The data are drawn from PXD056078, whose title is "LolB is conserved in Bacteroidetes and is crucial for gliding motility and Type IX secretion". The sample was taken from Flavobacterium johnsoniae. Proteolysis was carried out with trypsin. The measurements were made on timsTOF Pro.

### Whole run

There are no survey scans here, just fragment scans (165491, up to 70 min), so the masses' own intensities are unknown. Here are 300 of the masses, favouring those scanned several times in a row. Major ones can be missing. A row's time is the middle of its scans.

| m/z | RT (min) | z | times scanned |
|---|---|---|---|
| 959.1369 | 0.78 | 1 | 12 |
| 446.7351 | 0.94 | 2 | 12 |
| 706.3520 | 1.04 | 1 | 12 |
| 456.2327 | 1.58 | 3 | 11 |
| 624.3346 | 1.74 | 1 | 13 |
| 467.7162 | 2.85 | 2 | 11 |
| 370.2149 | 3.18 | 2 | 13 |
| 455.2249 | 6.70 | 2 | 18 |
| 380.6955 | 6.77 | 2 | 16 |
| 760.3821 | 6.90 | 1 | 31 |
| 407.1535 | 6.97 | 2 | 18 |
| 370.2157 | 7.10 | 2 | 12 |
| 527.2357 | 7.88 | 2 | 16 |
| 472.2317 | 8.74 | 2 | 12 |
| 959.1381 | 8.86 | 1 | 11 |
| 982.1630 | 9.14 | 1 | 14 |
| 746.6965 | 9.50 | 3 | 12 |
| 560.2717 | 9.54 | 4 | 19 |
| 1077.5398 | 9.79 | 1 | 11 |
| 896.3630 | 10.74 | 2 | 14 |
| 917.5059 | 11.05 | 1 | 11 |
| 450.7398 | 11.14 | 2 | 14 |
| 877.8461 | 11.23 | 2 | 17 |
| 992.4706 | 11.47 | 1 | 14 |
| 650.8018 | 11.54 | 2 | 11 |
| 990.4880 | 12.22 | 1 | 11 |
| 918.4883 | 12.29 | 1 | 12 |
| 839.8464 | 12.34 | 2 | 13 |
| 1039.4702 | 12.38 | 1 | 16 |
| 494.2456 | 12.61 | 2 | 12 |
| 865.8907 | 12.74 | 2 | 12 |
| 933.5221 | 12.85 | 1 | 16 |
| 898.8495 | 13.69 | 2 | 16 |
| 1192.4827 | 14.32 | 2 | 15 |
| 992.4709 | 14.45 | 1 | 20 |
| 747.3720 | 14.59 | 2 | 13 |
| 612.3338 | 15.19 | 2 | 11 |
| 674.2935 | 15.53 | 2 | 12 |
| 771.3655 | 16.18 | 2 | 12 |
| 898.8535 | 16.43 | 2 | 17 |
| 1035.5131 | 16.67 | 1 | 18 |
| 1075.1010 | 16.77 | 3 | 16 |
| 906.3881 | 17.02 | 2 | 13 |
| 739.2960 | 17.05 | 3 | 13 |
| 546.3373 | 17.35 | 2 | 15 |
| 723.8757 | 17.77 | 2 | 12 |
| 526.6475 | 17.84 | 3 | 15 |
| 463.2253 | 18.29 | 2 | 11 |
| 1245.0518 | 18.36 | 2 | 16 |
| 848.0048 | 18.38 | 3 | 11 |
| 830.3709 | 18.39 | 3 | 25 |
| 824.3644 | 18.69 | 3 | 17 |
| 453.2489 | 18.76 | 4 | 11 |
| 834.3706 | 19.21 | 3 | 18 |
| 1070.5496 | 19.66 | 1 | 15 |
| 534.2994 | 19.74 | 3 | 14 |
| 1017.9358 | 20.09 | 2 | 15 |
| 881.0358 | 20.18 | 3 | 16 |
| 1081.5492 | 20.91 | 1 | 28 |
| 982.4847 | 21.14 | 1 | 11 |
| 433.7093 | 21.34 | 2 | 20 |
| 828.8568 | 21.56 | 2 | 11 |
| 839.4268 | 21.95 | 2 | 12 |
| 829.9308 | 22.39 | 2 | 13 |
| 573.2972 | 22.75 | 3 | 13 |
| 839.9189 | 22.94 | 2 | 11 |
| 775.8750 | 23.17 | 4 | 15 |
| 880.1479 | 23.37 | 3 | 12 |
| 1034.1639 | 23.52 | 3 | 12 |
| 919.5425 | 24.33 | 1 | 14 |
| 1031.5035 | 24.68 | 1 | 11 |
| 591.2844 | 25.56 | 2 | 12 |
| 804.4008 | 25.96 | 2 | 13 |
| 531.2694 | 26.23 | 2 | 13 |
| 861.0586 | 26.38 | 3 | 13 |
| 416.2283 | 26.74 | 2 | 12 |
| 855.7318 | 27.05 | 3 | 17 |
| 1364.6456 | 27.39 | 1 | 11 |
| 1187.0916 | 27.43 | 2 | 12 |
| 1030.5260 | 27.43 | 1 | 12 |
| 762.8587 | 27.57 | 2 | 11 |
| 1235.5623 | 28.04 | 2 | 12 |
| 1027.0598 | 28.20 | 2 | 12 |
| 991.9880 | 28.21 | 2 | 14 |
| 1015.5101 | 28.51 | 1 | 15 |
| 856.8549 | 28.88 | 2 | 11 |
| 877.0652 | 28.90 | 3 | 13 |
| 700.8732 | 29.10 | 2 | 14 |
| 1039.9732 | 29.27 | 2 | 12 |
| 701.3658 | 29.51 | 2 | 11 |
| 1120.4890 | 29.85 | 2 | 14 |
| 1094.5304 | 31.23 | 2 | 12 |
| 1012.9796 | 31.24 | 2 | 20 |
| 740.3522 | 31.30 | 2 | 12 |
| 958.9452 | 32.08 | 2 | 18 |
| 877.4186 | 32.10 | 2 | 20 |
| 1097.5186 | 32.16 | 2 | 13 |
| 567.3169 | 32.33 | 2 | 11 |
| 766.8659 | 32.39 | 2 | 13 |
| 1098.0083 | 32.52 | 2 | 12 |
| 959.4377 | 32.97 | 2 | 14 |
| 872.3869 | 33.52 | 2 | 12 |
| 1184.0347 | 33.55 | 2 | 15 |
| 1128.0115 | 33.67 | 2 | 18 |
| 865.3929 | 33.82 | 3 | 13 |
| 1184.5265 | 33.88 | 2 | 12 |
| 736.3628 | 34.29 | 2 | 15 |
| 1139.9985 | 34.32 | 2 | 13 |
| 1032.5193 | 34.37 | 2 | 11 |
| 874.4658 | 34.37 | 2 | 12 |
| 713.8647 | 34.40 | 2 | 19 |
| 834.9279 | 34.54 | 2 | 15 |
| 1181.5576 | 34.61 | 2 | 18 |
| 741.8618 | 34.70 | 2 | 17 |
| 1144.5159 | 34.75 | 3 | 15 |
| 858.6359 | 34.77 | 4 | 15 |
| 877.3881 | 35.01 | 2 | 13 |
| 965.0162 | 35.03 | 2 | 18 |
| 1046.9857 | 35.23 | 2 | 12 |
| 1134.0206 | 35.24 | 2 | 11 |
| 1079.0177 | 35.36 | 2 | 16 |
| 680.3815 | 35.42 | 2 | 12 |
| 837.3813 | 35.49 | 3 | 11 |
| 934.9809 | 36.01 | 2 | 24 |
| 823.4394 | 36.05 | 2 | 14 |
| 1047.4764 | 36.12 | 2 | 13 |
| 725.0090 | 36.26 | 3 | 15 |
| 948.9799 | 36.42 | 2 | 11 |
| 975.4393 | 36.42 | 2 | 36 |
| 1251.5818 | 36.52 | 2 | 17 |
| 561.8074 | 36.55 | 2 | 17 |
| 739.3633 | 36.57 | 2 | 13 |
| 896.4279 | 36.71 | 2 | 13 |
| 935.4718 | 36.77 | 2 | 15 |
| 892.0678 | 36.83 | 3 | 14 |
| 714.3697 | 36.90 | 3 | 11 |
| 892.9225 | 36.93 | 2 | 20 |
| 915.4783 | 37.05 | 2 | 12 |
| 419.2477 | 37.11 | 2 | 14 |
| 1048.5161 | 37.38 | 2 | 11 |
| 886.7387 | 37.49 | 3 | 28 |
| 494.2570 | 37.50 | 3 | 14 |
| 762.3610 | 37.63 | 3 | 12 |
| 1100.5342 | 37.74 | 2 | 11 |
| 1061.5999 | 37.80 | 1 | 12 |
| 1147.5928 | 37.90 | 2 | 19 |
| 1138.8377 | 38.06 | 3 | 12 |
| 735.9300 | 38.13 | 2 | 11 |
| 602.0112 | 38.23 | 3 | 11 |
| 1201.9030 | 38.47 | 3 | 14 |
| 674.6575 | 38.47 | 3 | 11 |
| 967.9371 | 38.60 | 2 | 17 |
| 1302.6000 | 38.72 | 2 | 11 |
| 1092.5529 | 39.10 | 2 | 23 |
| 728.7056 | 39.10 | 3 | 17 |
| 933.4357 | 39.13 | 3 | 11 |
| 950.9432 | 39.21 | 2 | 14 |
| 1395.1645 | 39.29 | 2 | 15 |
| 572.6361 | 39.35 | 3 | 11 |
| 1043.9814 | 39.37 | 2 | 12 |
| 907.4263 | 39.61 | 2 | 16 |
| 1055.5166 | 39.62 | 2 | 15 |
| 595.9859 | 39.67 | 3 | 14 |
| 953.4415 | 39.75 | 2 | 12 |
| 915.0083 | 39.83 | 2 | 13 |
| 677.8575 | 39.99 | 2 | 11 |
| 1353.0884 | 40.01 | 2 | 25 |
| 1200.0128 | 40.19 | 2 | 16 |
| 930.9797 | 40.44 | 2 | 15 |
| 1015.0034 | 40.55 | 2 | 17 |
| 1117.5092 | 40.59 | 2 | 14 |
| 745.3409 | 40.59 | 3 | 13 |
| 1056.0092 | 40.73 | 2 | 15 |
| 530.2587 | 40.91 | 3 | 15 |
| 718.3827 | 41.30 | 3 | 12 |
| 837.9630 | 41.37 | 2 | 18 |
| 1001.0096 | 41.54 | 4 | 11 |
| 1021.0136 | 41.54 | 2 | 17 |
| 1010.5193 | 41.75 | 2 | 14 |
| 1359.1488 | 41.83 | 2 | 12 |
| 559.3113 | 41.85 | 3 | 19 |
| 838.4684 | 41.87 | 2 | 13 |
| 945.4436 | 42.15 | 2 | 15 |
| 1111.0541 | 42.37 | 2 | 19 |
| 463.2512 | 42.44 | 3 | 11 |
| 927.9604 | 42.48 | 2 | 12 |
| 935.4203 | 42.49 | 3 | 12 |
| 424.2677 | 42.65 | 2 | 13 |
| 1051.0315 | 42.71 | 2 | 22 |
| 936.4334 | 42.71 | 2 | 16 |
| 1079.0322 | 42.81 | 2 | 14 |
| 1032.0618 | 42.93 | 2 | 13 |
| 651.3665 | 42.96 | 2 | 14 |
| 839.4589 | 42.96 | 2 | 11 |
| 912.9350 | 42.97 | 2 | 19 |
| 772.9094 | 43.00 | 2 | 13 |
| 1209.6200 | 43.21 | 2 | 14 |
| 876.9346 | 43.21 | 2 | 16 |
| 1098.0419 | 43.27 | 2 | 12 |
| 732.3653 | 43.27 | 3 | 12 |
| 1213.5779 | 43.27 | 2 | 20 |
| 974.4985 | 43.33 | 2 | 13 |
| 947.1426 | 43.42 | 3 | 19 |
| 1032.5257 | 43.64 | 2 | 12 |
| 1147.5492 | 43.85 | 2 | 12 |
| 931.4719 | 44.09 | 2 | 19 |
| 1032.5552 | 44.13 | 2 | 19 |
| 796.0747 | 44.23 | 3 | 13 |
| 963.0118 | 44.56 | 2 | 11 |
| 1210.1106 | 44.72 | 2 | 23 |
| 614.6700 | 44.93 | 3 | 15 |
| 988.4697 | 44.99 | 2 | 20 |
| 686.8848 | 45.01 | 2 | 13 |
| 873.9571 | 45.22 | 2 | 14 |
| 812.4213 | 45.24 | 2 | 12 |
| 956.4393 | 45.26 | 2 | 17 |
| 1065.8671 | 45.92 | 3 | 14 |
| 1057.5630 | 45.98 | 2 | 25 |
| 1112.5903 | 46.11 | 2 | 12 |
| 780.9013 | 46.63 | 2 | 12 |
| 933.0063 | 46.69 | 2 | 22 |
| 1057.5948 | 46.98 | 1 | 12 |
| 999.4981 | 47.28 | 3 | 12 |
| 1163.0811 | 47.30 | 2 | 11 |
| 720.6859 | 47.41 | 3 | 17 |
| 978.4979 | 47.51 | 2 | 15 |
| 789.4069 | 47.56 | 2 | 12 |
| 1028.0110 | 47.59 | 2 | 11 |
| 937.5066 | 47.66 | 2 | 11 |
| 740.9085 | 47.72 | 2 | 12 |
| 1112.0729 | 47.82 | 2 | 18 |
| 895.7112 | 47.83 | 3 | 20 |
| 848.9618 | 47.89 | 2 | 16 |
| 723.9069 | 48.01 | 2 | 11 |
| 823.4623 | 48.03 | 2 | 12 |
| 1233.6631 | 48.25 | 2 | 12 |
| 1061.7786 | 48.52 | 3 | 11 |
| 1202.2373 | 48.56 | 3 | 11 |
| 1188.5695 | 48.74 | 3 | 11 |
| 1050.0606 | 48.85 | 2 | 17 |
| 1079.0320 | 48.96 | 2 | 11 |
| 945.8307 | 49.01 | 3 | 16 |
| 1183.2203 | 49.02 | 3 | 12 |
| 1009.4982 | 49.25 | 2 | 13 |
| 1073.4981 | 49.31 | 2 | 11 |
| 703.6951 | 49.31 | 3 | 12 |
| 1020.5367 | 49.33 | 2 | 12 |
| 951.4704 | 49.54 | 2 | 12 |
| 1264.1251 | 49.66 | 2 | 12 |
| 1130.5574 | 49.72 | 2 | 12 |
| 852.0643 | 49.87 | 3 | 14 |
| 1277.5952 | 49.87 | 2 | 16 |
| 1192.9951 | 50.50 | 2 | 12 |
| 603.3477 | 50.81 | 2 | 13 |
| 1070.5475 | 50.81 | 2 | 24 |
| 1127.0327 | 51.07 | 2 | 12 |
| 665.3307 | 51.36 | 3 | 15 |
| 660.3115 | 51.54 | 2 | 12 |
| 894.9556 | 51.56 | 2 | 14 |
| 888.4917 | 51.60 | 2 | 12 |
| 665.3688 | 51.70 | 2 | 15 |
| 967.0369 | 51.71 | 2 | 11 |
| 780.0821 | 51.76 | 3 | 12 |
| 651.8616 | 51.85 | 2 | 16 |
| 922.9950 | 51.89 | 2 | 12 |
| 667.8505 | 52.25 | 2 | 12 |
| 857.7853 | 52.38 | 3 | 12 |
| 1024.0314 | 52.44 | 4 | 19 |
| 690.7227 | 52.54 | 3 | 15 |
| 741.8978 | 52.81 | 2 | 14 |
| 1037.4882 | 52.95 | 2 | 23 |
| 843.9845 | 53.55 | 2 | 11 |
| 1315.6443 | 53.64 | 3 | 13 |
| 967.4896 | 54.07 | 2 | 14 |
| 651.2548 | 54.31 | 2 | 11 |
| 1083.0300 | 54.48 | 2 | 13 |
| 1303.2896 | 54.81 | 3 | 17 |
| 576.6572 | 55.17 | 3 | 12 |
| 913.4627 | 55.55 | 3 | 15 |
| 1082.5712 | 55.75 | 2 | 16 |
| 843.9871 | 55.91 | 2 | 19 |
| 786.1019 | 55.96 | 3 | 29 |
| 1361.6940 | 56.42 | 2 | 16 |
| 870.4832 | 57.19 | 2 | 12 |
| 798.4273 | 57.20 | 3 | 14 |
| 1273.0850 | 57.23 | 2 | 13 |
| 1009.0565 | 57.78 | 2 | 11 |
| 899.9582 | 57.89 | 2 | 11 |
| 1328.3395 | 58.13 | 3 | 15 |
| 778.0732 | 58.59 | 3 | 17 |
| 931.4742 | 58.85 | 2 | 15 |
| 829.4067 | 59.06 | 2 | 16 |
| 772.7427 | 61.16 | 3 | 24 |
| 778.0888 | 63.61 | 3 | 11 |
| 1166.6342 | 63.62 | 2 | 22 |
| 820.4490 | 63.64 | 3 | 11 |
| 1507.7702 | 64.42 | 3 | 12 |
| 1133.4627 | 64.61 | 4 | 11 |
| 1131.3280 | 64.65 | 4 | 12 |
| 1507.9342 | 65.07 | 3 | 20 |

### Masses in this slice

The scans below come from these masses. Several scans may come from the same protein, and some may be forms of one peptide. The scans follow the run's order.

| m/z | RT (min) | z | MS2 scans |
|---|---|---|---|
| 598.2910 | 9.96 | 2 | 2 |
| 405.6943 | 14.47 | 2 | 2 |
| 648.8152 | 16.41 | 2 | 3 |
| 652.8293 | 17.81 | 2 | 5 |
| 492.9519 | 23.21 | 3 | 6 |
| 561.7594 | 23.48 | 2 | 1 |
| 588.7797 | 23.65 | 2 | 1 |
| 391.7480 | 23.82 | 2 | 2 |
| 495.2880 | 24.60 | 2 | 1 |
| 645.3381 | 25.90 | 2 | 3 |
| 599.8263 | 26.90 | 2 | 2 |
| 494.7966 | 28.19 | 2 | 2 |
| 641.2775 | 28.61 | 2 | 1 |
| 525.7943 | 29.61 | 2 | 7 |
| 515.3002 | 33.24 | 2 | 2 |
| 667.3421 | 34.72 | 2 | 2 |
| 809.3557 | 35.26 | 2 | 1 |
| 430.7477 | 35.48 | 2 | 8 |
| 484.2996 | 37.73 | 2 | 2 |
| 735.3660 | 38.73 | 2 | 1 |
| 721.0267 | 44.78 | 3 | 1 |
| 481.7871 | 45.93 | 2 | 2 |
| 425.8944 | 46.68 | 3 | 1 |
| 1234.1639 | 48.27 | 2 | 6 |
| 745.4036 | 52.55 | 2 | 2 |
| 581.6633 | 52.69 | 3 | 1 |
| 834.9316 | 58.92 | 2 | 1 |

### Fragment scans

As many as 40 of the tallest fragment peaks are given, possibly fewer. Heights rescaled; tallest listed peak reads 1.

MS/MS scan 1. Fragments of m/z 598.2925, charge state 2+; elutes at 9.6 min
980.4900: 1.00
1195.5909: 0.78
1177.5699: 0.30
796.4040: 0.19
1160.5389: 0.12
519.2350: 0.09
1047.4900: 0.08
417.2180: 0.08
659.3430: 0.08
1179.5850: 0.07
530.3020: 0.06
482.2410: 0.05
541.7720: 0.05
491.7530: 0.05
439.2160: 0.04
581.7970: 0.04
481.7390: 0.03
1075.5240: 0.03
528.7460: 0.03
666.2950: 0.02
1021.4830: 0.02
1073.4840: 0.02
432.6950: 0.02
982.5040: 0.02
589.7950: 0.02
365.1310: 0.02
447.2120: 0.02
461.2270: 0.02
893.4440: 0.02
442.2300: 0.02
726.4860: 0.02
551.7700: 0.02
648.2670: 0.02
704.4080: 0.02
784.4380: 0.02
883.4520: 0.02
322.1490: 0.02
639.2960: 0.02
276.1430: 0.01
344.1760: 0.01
Peaks accounted for:
417.2180,y4
530.3020,y5
659.3430,y6
796.4040,y7
883.4520,y8
442.2300,y8^2
980.4900,y9
666.2950,b6
1021.4830,b10
481.7390,y9-18^2
482.2410,y9-17^2
519.2350,b5-18
648.2670,b6-18
322.1490,PSH internal
ID: NTPSHEIGNAR
Probability correct: 99%
From: Phytoene/squalene synthetase (SAMN05444388_10340, A0A1M5KE82)

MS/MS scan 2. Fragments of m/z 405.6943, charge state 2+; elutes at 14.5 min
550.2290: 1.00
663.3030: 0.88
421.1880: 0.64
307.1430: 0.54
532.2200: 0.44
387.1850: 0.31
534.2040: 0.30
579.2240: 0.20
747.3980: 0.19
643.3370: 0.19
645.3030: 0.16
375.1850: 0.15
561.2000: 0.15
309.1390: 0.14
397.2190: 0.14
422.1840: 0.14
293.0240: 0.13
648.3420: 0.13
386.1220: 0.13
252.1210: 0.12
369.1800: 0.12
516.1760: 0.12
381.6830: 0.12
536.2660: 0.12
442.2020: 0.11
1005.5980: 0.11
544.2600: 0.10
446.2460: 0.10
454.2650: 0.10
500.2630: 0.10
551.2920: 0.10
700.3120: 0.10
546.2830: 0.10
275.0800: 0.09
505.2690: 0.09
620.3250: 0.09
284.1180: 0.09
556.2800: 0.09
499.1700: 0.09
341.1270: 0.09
Peaks accounted for: nothing assigned
ID: unassigned

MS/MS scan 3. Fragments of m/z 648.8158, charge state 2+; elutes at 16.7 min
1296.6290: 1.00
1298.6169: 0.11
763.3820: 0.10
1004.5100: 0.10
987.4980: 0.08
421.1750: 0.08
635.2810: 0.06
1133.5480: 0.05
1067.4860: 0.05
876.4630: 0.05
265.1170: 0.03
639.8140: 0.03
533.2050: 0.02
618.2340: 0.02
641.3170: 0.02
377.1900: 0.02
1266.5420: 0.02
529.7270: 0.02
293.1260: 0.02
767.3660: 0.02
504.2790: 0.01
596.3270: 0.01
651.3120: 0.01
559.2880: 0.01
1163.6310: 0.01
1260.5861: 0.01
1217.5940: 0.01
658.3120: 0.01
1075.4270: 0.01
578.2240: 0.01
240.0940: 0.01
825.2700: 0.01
Peaks accounted for:
377.1900,y3
635.2810,y5
763.3820,y6
876.4630,y7
1004.5100,y8
1133.5480,y9
421.1750,b3
987.4980,y8-17
265.1170,a2
639.8140,p-18^2
1296.6290,p
ID: YEQLKEEAMR
Probability correct: 99%
From: Phytoene/squalene synthetase (SAMN05444388_10340, A0A1M5KE82)

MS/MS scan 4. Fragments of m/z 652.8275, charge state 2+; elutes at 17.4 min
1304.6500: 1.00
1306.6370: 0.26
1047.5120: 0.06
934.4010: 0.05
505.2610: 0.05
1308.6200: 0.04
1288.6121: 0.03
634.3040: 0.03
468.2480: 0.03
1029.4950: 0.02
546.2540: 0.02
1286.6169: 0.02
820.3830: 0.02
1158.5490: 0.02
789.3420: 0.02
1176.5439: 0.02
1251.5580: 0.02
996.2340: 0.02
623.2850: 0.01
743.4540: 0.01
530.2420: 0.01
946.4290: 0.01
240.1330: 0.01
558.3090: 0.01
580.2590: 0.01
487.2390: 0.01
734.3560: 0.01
Peaks accounted for:
505.2610,y4
634.3040,y5
820.3830,y6
1047.5120,y8
1176.5439,y9
1029.4950,b8
1158.5490,b9
580.2590,y9-17^2
240.1330,b2-18
468.2480,b4-17
1304.6500,p
ID: KELNWEQTEK
Probability correct: 90%
From: TIGR03643 family protein (BKM63_12705, A0A1J7BS08)

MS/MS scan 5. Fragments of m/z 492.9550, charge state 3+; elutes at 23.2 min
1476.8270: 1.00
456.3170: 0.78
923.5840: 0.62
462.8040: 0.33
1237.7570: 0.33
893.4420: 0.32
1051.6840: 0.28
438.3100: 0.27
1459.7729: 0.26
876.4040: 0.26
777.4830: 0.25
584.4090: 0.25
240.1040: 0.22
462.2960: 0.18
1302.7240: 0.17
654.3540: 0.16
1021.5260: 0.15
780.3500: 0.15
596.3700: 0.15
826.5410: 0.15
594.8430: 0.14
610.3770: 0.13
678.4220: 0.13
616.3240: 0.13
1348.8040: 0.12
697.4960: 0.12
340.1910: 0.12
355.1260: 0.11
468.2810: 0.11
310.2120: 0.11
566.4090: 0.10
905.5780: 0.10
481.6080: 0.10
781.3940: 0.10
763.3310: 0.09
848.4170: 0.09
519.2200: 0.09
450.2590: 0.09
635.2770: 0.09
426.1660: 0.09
Peaks accounted for: nothing assigned
ID: unassigned

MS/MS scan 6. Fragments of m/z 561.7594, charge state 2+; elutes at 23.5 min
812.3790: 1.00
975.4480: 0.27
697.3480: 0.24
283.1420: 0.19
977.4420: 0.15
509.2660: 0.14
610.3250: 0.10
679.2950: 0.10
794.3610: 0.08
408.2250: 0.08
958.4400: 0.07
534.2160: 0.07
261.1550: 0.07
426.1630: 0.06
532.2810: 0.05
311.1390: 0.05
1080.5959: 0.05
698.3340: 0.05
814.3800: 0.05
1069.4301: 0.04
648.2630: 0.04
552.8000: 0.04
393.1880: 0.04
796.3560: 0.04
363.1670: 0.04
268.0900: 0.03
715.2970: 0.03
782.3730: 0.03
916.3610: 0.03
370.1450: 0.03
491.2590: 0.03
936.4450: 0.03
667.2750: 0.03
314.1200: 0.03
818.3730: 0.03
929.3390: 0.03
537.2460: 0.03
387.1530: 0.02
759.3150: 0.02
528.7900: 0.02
Peaks accounted for:
261.1550,y2
408.2250,y3
509.2660,y4
610.3250,y5
697.3480,y6
812.3790,y7
975.4480,y8
311.1390,b2
426.1630,b3
715.2970,b6
491.2590,y4-18
794.3610,y7-18
283.1420,a2
363.1670,TFN internal
ID: FYDSTTFNK
Probability correct: 99%
From: DUF5009 domain-containing protein (Fjoh_4975, A5F9Z5)

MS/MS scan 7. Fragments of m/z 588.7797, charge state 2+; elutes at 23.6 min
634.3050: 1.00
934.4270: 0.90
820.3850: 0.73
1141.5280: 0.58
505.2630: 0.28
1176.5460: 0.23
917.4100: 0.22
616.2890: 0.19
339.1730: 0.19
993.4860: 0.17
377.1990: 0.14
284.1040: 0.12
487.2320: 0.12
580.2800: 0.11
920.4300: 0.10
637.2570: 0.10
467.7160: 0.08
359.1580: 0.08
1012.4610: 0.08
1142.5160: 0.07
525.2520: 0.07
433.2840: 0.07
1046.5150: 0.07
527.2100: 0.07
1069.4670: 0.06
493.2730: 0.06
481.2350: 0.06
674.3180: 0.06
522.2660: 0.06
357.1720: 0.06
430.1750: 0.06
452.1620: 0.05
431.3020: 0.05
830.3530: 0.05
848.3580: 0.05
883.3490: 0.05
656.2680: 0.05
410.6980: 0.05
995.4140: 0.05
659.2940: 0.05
Compared with scan 4, the neutral mass is about 128.10 Da lighter. Shared peaks include that scan's y4, y5 and y6.
Peaks accounted for:
377.1990,y3
505.2630,y4
634.3050,y5
820.3850,y6
410.6980,y6^2
934.4270,y7
467.7160,y7^2
357.1720,b3
616.2890,y5-18
917.4100,y7-17
525.2520,b4-18
359.1580,EQT internal
430.1750,NWE internal
ID: ELNWEQTEK
Probability correct: 99%
From: TIGR03643 family protein (BKM63_12705, A0A1J7BS08)

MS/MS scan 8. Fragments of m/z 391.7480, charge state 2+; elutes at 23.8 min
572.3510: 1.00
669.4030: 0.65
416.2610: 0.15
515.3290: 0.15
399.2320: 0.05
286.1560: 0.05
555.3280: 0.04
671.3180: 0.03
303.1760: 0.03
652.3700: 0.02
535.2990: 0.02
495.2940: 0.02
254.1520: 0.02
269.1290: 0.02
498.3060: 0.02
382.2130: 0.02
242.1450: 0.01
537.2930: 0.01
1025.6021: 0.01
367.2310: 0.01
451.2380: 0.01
Peaks accounted for:
303.1760,y2
416.2610,y3
515.3290,y4
572.3510,y5
669.4030,y6
367.2310,b4
399.2320,y3-17
498.3060,y4-17
555.3280,y5-17
652.3700,y6-17
495.2940,PGVLQ internal
ID: LPGVLQR
Probability correct: 50%
Next best: IPGVLQR 50%
From: DUF5009 domain-containing protein (Fjoh_4975, A5F9Z5)

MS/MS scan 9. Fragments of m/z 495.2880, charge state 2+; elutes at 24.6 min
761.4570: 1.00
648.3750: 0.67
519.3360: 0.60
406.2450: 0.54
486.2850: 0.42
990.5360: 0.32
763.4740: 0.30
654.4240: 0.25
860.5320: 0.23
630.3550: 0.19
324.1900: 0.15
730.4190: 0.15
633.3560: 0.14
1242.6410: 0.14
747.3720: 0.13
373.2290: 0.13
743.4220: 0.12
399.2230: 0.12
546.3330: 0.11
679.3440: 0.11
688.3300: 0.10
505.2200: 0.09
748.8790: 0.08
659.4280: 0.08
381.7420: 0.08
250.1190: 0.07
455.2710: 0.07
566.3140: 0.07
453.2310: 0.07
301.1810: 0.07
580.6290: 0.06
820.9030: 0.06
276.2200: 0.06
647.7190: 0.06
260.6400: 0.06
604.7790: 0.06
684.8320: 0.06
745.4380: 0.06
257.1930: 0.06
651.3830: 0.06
Peaks accounted for:
406.2450,y3
519.3360,y4
648.3750,y5
761.4570,y6
860.5320,y7
630.3550,y5-18
324.1900,b3-18
453.2310,b4-18
566.3140,b5-18
486.2850,p-18^2
373.2290,IMK internal
ID: EVLEIMKK
Probability correct: 99%
From: TIGR03643 family protein (BKM63_12705, A0A1J7BS08)

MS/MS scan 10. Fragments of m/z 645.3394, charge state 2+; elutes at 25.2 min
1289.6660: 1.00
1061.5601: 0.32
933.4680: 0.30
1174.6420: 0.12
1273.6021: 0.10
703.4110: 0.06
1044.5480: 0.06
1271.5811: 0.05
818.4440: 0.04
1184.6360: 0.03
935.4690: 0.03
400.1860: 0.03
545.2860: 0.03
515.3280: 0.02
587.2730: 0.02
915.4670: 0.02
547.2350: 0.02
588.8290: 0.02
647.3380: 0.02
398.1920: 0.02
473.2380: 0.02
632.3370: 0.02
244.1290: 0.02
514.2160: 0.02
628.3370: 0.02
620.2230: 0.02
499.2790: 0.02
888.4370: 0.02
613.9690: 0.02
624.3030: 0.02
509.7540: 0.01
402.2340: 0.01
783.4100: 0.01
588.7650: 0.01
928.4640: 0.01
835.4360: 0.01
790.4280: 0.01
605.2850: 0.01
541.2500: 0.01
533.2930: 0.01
Peaks accounted for:
515.3280,y4
703.4110,y6
818.4440,y7
933.4680,y8
1061.5601,y9
1174.6420,y10
587.2730,b5
888.4370,b8
915.4670,y8-18
1044.5480,y9-17
1289.6660,p
ID: DLKDDSTILNR
Probability correct: 99%
From: Phytoene/squalene synthetase (SAMN05444388_10340, A0A1M5KE82)

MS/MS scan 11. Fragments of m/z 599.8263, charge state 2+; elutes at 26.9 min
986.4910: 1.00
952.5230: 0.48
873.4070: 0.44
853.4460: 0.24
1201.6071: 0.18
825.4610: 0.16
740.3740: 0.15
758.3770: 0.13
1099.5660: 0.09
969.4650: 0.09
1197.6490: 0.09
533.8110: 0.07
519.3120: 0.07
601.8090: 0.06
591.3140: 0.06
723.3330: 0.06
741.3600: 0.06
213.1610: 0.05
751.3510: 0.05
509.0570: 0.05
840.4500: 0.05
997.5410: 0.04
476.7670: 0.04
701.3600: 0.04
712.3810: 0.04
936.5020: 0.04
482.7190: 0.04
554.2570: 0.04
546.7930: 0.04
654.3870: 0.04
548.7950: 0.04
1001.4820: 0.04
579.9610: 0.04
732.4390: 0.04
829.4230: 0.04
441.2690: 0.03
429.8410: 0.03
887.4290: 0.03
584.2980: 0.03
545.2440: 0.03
Peaks accounted for: nothing assigned
ID: unidentified

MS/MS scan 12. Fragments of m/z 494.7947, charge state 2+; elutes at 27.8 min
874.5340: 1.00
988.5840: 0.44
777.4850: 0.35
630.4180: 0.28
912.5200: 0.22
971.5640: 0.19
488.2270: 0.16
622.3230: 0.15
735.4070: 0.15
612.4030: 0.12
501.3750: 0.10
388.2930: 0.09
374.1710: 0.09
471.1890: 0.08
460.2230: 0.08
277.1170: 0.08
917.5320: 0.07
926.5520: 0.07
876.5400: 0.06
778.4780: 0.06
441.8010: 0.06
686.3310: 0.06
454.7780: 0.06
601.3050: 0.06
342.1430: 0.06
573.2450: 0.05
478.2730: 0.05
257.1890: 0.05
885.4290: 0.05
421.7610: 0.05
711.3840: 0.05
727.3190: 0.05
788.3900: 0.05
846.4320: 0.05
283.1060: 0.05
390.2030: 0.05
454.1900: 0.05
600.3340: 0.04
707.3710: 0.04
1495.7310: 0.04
Peaks accounted for:
388.2930,y3
501.3750,y4
630.4180,y5
777.4850,y6
874.5340,y7
601.3050,b5
612.4030,y5-18
342.1430,b3-17
471.1890,b4-17
988.5840,p
277.1170,FE internal
374.1710,PFE internal
390.2030,FEI internal
600.3340,PFEII internal
ID: NPFEIIKK
Probability correct: 99%
From: TIGR03643 family protein (BKM63_12705, A0A1J7BS08)

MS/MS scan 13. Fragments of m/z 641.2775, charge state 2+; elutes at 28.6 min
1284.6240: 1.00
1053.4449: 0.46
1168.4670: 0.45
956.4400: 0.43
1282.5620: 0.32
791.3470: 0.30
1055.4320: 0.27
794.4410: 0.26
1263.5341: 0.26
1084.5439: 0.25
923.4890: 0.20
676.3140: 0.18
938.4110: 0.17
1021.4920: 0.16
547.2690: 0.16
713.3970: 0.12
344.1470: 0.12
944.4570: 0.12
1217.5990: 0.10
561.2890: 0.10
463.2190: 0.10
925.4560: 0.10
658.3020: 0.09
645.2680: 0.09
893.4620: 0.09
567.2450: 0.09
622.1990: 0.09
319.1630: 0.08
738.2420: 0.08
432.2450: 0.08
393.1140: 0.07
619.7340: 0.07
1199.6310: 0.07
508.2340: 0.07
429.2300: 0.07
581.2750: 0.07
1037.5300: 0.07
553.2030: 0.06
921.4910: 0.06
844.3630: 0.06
Peaks accounted for:
319.1630,y3
432.2450,y4
547.2690,y5
676.3140,y6
791.3470,y7
938.4110,y8
1053.4449,y9
1168.4670,y10
344.1470,b3
658.3020,y6-18
ID: IDDFDEDLDGK
Probability correct: 99%
From: TIGR03643 family protein (BKM63_12705, A0A1J7BS08)

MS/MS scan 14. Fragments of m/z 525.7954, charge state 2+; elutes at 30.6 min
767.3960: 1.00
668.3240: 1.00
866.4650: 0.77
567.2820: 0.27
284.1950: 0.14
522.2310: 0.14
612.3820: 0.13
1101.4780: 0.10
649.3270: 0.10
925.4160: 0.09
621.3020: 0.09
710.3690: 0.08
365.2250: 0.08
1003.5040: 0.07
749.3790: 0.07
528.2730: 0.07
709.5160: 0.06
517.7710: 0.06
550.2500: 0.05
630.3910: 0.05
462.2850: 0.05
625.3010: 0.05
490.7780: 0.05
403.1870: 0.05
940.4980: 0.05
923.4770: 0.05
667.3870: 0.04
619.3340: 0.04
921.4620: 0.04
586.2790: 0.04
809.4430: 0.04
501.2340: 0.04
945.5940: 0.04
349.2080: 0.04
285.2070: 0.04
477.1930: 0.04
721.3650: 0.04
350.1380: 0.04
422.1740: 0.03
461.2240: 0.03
Peaks accounted for:
365.2250,y3
567.2820,y5
668.3240,y6
767.3960,y7
866.4650,y8
284.1950,b3
550.2500,y5-17
749.3790,y7-18
350.1380,SDF internal
403.1870,VTSD internal
ID: AIVVTSDFAK
Probability correct: 99%
From: Hydroxymethylglutaryl-CoA synthase (SAMN05444388_109141, A0A1M5S6V0)

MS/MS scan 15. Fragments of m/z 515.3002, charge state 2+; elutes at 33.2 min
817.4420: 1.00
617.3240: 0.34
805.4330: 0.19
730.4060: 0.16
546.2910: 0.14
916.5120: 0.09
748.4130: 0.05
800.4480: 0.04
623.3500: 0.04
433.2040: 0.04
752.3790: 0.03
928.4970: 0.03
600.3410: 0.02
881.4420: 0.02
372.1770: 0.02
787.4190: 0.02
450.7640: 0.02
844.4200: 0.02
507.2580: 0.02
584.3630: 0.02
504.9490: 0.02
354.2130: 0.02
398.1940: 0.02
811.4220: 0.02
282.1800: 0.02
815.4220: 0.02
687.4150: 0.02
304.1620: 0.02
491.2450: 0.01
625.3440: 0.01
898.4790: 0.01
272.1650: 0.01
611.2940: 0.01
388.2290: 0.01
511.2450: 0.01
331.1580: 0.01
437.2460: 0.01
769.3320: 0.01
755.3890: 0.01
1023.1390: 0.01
Peaks accounted for:
304.1620,y2
433.2040,y3
546.2910,y4
617.3240,y5
730.4060,y6
817.4420,y7
916.5120,y8
282.1800,b3-18
372.1770,LEE internal
ID: LVSLALEER
Probability correct: 99%
From: TIGR03643 family protein (BKM63_12705, A0A1J7BS08)

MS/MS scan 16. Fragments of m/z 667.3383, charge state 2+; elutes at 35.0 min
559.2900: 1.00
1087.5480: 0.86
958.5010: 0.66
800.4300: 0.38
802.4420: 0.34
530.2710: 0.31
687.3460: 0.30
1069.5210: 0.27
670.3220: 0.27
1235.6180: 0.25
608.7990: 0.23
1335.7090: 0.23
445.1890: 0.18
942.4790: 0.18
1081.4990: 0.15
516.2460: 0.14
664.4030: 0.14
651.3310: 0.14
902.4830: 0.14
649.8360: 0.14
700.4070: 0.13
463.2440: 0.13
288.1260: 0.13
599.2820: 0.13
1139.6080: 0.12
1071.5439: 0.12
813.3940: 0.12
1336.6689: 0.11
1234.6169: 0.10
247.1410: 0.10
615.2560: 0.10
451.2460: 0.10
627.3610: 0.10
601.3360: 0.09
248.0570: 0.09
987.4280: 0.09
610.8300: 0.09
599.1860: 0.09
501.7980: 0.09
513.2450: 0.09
Peaks accounted for:
559.2900,y4
687.3460,y5
800.4300,y6
451.2460,y7^2
958.5010,y8
1087.5480,y9
1234.6169,y10
247.1410,b2
670.3220,y5-17
1069.5210,y9-18
608.7990,y10-18^2
516.2460,b5-18
ID: VFEGTIQPEWK
Probability correct: 99%
From: Hydroxymethylglutaryl-CoA synthase (SAMN05444388_109141, A0A1M5S6V0)

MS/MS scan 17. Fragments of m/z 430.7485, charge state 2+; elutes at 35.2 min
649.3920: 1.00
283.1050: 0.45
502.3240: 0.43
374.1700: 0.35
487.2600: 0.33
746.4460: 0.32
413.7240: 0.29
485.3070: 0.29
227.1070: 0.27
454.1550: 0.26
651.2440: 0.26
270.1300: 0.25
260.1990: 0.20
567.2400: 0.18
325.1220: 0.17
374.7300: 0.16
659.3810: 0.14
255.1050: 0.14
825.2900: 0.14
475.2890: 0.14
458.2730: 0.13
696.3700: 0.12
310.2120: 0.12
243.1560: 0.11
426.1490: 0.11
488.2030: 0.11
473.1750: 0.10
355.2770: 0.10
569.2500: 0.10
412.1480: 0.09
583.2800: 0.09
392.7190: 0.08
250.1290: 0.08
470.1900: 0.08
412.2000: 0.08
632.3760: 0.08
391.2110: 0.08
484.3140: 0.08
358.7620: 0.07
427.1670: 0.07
Relative to scan 12, this peptide measures about 128.09 Da lighter. Shifted by that mass: that scan's y3 to 260.1990 (y2 here), y5 to 502.3240 (y4 here), y6 to 649.3920 (y5 here), y7 to 746.4460 (y6 here).
Peaks accounted for:
260.1990,y2
502.3240,y4
649.3920,y5
746.4460,y6
484.3140,y4-18
243.1560,y4-17^2
632.3760,y5-17
583.2800,b5-18
696.3700,b6-18
374.1700,PFE internal
ID: NPFEIIK
Probability correct: 95%
From: TIGR03643 family protein (BKM63_12705, A0A1J7BS08)

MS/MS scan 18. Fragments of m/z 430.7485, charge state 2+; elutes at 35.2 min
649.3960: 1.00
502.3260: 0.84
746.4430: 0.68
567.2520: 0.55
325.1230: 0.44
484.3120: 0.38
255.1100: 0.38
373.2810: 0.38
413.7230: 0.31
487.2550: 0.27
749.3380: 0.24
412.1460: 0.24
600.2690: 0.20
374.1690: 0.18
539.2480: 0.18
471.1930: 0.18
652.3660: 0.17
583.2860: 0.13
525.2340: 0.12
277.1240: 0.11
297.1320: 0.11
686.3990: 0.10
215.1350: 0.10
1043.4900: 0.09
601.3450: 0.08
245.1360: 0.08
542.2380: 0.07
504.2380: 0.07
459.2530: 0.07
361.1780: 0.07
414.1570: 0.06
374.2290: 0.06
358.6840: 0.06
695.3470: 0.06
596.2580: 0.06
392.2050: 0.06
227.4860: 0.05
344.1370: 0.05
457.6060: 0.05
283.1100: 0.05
Same precursor as scan 17 and at about the same time. Shared peaks include scan 17's y4, y5 and y6.
Peaks accounted for:
373.2810,y3
502.3260,y4
649.3960,y5
746.4430,y6
484.3120,y4-18
471.1930,b4-17
583.2860,b5-18
374.1690,PFE internal
487.2550,PFEI internal
ID: NPFEIIK
Probability correct: 95%
From: TIGR03643 family protein (BKM63_12705, A0A1J7BS08)

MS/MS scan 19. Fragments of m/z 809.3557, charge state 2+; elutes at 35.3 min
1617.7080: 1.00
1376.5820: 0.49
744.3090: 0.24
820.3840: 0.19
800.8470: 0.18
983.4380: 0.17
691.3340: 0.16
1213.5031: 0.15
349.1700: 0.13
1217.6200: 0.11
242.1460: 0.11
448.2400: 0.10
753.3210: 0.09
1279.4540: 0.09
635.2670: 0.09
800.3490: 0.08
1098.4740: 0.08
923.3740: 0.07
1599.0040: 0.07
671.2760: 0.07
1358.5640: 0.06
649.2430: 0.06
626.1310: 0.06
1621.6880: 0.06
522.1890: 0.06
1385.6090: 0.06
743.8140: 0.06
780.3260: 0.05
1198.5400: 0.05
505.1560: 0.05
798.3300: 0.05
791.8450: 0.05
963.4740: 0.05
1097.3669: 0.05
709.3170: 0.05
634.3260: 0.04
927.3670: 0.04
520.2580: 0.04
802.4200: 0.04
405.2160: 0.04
Peaks accounted for:
349.1700,y3
448.2400,y4
634.3260,y5
691.3340,y6
820.3840,y7
983.4380,y8
1098.4740,y9
1213.5031,y10
1376.5820,y11
242.1460,b2
405.2160,b3
635.2670,b5
798.3300,b6
927.3670,b7
1358.5640,y11-18
743.8140,y12-18^2
744.3090,y12-17^2
780.3260,b6-18
800.3490,p-18^2
800.8470,p-17^2
1617.7080,p
ID: IQYDDYEGWVDSK
Probability correct: 99%
From: SH3 domain-containing protein (SAMN05444388_102141, A0A1M6XPC8)

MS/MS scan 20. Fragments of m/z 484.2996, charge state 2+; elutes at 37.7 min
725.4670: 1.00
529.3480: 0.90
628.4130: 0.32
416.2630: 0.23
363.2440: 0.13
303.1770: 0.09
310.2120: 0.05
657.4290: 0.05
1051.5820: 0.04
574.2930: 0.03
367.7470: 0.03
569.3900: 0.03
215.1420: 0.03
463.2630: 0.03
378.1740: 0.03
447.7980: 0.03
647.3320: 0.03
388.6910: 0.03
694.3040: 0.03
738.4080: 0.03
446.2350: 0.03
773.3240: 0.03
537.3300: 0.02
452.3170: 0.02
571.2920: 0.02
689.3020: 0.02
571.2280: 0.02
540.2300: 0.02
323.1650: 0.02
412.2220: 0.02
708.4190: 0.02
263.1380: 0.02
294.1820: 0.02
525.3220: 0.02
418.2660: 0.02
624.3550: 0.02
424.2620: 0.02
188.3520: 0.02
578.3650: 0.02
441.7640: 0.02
Peaks accounted for:
303.1770,y3
416.2630,y4
529.3480,y5
628.4130,y6
725.4670,y7
363.2440,y7^2
215.1420,a2
310.2120,IPV internal
ID: EIPVLIGAR
Probability correct: 99%
From: Hydroxymethylglutaryl-CoA synthase (SAMN05444388_109141, A0A1M5S6V0)

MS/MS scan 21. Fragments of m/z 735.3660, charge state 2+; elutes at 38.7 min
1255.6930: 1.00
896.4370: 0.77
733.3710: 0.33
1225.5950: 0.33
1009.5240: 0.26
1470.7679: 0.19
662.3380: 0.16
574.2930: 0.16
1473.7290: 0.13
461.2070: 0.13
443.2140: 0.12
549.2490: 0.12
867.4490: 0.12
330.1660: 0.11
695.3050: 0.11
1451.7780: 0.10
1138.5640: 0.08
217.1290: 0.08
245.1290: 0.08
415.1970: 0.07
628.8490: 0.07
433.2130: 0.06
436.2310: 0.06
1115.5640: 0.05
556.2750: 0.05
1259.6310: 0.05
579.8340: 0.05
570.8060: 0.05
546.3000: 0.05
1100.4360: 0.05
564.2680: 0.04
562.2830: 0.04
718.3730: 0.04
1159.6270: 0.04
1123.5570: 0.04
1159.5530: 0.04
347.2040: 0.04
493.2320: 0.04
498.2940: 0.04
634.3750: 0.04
Peaks accounted for:
549.2490,y5
662.3380,y6
733.3710,y7
896.4370,y8
1009.5240,y9
1138.5640,y10
1225.5950,y11
245.1290,b2
461.2070,b4
574.2930,b5
330.1660,y3-17
556.2750,b5-18
433.2130,a4
546.3000,a5
493.2320,SEIY internal
ID: MLSEIYALDSAEK
Probability correct: 99%
From: Hydroxymethylglutaryl-CoA synthase (SAMN05444388_109141, A0A1M5S6V0)

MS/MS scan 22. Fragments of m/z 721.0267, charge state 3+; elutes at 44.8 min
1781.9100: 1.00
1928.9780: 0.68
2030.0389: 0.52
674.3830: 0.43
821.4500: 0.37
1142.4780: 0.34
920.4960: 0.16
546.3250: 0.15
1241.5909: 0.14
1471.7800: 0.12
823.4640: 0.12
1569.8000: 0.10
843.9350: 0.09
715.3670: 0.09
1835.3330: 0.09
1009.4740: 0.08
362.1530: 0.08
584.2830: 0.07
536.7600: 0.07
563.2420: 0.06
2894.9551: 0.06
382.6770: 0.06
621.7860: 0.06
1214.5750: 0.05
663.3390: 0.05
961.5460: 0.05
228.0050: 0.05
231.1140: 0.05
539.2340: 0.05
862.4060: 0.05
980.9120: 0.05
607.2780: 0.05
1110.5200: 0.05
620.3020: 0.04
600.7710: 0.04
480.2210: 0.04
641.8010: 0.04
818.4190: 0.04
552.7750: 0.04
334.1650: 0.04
Peaks accounted for:
546.3250,y5
674.3830,y7
821.4500,y8
1781.9100,y17
1928.9780,y18
2030.0389,y19
1142.4780,b10
362.1530,b3-18
563.2420,b10-17^2
480.2210,DVHQ internal
ID: MTFPDVHQDAVVFGANALTK
Probability correct: 90%
From: Hydroxymethylglutaryl-CoA synthase (SAMN05444388_109141, A0A1M5S6V0)

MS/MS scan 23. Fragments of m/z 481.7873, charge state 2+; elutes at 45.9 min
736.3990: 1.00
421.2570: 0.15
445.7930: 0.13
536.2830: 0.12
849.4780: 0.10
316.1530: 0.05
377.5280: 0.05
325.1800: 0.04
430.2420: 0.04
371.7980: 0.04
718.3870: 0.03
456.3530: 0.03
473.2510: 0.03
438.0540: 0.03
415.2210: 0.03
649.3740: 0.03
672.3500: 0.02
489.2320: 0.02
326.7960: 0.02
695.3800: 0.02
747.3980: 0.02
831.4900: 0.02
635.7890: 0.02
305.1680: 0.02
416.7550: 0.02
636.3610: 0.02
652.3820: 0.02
Peaks accounted for:
421.2570,y3
536.2830,y4
649.3740,y5
736.3990,y6
849.4780,y7
718.3870,y6-18
316.1530,SLD internal
415.2210,SLDV internal
ID: LISLDVFR
Probability correct: 99%
From: DUF5009 domain-containing protein (Fjoh_4975, A5F9Z5)

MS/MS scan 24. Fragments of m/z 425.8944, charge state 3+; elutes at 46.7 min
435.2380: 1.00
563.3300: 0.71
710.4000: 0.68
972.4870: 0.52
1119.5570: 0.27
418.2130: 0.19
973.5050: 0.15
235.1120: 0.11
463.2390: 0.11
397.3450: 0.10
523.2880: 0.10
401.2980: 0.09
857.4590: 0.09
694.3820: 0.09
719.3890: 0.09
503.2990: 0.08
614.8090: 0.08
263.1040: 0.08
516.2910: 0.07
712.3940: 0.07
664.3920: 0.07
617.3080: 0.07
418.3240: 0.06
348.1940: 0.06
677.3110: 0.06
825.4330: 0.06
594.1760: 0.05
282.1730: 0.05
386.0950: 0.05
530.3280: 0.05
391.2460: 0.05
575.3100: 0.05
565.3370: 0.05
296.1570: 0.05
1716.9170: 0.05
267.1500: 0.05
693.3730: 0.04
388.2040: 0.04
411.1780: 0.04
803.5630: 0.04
Peaks accounted for:
435.2380,y3
563.3300,y4
282.1730,y4^2
710.4000,y5
857.4590,y6
972.4870,y7
1119.5570,y8
418.2130,y3-17
693.3730,y5-17
263.1040,FD internal
ID: GVFDFFKPYR
Probability correct: 90%
From: Hydroxymethylglutaryl-CoA synthase (SAMN05444388_109141, A0A1M5S6V0)

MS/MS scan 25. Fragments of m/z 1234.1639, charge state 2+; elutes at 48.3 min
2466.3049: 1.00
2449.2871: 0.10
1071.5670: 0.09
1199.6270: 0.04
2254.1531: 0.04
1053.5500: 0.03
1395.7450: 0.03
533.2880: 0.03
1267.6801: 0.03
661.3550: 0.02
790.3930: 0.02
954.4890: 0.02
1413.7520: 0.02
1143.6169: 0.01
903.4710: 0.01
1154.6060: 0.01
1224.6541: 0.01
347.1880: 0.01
Peaks accounted for: nothing assigned
ID: no confident match
A peptide near this m/z would explain some peaks: VLLLDDNGNVTLGAPAIEGASVEAK (2+), giving y7 661.3550, y8 790.3930, b9 954.4890, y11 1071.5670, b11 1154.6060, y13 1199.6270, b14 1395.7450, y15 1413.7520, y23 2254.1531

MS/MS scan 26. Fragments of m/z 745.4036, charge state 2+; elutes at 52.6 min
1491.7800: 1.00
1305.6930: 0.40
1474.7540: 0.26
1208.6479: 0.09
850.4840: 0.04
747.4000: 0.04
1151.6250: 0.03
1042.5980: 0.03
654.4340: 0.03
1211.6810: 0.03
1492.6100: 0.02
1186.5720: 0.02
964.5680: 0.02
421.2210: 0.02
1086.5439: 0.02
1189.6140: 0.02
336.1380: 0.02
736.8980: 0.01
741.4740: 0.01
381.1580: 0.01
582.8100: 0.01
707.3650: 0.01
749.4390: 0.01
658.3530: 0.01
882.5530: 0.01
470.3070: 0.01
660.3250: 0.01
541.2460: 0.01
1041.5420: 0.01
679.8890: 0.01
Peaks accounted for:
470.3070,y4
654.4340,y6
1211.6810,y11
679.8890,y12^2
336.1380,b3
736.8980,p-17^2
ID: MFGIC(+57.02)NLAIVPVR
Probability correct: 90%
From: SH3 domain-containing protein (SAMN05444388_102141, A0A1M6XPC8)
Looks chimeric with: WPGGMLTNFVTIR (2+), giving y7 850.4840, y10 1151.6250, y11 1208.6479, y12 1305.6930

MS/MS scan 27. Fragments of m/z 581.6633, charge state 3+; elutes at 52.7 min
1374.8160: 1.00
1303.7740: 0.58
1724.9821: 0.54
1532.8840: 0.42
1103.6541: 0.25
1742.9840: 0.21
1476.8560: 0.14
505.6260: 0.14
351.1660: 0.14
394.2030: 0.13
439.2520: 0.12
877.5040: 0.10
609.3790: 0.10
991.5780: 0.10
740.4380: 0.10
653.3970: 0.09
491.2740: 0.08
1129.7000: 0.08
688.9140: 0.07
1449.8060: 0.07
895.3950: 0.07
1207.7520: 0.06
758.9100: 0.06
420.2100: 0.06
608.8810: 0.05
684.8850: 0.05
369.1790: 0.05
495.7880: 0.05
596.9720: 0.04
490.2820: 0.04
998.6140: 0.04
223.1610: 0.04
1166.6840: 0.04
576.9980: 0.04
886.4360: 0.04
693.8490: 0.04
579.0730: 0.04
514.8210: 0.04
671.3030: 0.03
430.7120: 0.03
Peaks accounted for: nothing assigned
ID: no confident match

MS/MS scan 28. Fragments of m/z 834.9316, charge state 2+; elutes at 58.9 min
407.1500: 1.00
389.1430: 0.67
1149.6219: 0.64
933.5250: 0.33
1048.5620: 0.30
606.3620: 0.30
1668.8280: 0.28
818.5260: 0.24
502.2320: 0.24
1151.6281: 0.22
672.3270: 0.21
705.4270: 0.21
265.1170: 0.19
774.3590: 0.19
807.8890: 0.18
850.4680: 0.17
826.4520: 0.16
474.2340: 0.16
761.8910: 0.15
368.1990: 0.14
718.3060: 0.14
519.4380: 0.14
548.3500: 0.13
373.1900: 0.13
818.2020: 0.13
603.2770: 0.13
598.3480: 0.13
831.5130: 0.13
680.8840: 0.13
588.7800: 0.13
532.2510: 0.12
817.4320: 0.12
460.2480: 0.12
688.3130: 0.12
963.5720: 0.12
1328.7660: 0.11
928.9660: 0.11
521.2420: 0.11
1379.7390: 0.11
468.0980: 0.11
Peaks accounted for:
606.3620,y5
705.4270,y6
818.5260,y7
933.5250,y8
1048.5620,y9
1149.6219,y10
407.1500,b3
761.8910,y13-17^2
389.1430,b3-18
502.2320,b4-18
603.2770,b5-18
718.3060,b6-18
265.1170,a2
ID: EYNITDDLVQAFLK
Probability correct: 99%
From: Phytoene/squalene synthetase (SAMN05444388_10340, A0A1M5KE82)

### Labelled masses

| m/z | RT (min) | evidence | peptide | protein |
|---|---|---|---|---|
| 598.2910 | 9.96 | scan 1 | NTPSHEIGNAR | Phytoene/squalene synthetase (A0A1M5KE82) |
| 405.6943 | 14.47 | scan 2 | unknown | - |
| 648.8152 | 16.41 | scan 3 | YEQLKEEAMR | Phytoene/squalene synthetase (A0A1M5KE82) |
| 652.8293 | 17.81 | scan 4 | KELNWEQTEK | TIGR03643 family protein (A0A1J7BS08) |
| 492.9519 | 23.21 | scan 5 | unknown | - |
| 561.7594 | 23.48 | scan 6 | FYDSTTFNK | DUF5009 domain-containing protein (A5F9Z5) |
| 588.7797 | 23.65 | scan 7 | ELNWEQTEK | TIGR03643 family protein (A0A1J7BS08) |
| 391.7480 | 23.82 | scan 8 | LPGVLQR (I or L uncertain) | DUF5009 domain-containing protein (A5F9Z5) |
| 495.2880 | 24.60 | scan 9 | EVLEIMKK | TIGR03643 family protein (A0A1J7BS08) |
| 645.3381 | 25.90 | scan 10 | DLKDDSTILNR | Phytoene/squalene synthetase (A0A1M5KE82) |
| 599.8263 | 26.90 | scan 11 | unknown | - |
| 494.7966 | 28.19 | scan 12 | NPFEIIKK | TIGR03643 family protein (A0A1J7BS08) |
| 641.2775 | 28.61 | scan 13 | IDDFDEDLDGK | TIGR03643 family protein (A0A1J7BS08) |
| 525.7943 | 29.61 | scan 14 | AIVVTSDFAK | Hydroxymethylglutaryl-CoA synthase (A0A1M5S6V0) |
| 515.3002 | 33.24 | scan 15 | LVSLALEER | TIGR03643 family protein (A0A1J7BS08) |
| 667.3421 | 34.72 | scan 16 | VFEGTIQPEWK | Hydroxymethylglutaryl-CoA synthase (A0A1M5S6V0) |
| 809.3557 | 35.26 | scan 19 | IQYDDYEGWVDSK | SH3 domain-containing protein (A0A1M6XPC8) |
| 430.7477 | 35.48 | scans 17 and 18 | NPFEIIK | TIGR03643 family protein (A0A1J7BS08) |
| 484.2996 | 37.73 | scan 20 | EIPVLIGAR | Hydroxymethylglutaryl-CoA synthase (A0A1M5S6V0) |
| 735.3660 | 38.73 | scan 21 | MLSEIYALDSAEK | Hydroxymethylglutaryl-CoA synthase (A0A1M5S6V0) |
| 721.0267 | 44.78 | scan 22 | MTFPDVHQDAVVFGANALTK | Hydroxymethylglutaryl-CoA synthase (A0A1M5S6V0) |
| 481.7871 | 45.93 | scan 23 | LISLDVFR | DUF5009 domain-containing protein (A5F9Z5) |
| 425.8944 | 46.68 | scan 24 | GVFDFFKPYR | Hydroxymethylglutaryl-CoA synthase (A0A1M5S6V0) |
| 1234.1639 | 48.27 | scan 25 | unknown | - |
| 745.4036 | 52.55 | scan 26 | MFGIC(+57.02)NLAIVPVR | SH3 domain-containing protein (A0A1M6XPC8) |
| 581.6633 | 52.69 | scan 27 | unknown | - |
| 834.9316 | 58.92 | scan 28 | EYNITDDLVQAFLK | Phytoene/squalene synthetase (A0A1M5KE82) |

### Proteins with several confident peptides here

- Scans 1, 3, 10 and 28: 4 peptides of Phytoene/squalene synthetase (SAMN05444388_10340, A0A1M5KE82). These scans cover residues 95-108, 152-161, 174-184 and 245-255 of its 279 residues.
- Scans 4, 7, 9, 12, 13, 15, 17 and 18: 7 peptides of TIGR03643 family protein (BKM63_12705, A0A1J7BS08). These scans cover residues 7-33, 41-48 and 74-84 of its 92 residues.
- Scans 6, 8 and 23: 3 peptides of DUF5009 domain-containing protein (Fjoh_4975, A5F9Z5). These scans cover residues 6-13, 70-78 and 160-166 of its 423 residues.
- Scans 14, 16, 20, 21, 22 and 24: 6 peptides of Hydroxymethylglutaryl-CoA synthase (SAMN05444388_109141, A0A1M5S6V0). These scans cover residues 42-61, 141-150, 189-198, 281-293, 379-389 and 439-447 of its 453 residues.
- Scans 19 and 26: 2 peptides of SH3 domain-containing protein (SAMN05444388_102141, A0A1M6XPC8). These scans cover residues 1-13 and 46-58 of its 253 residues.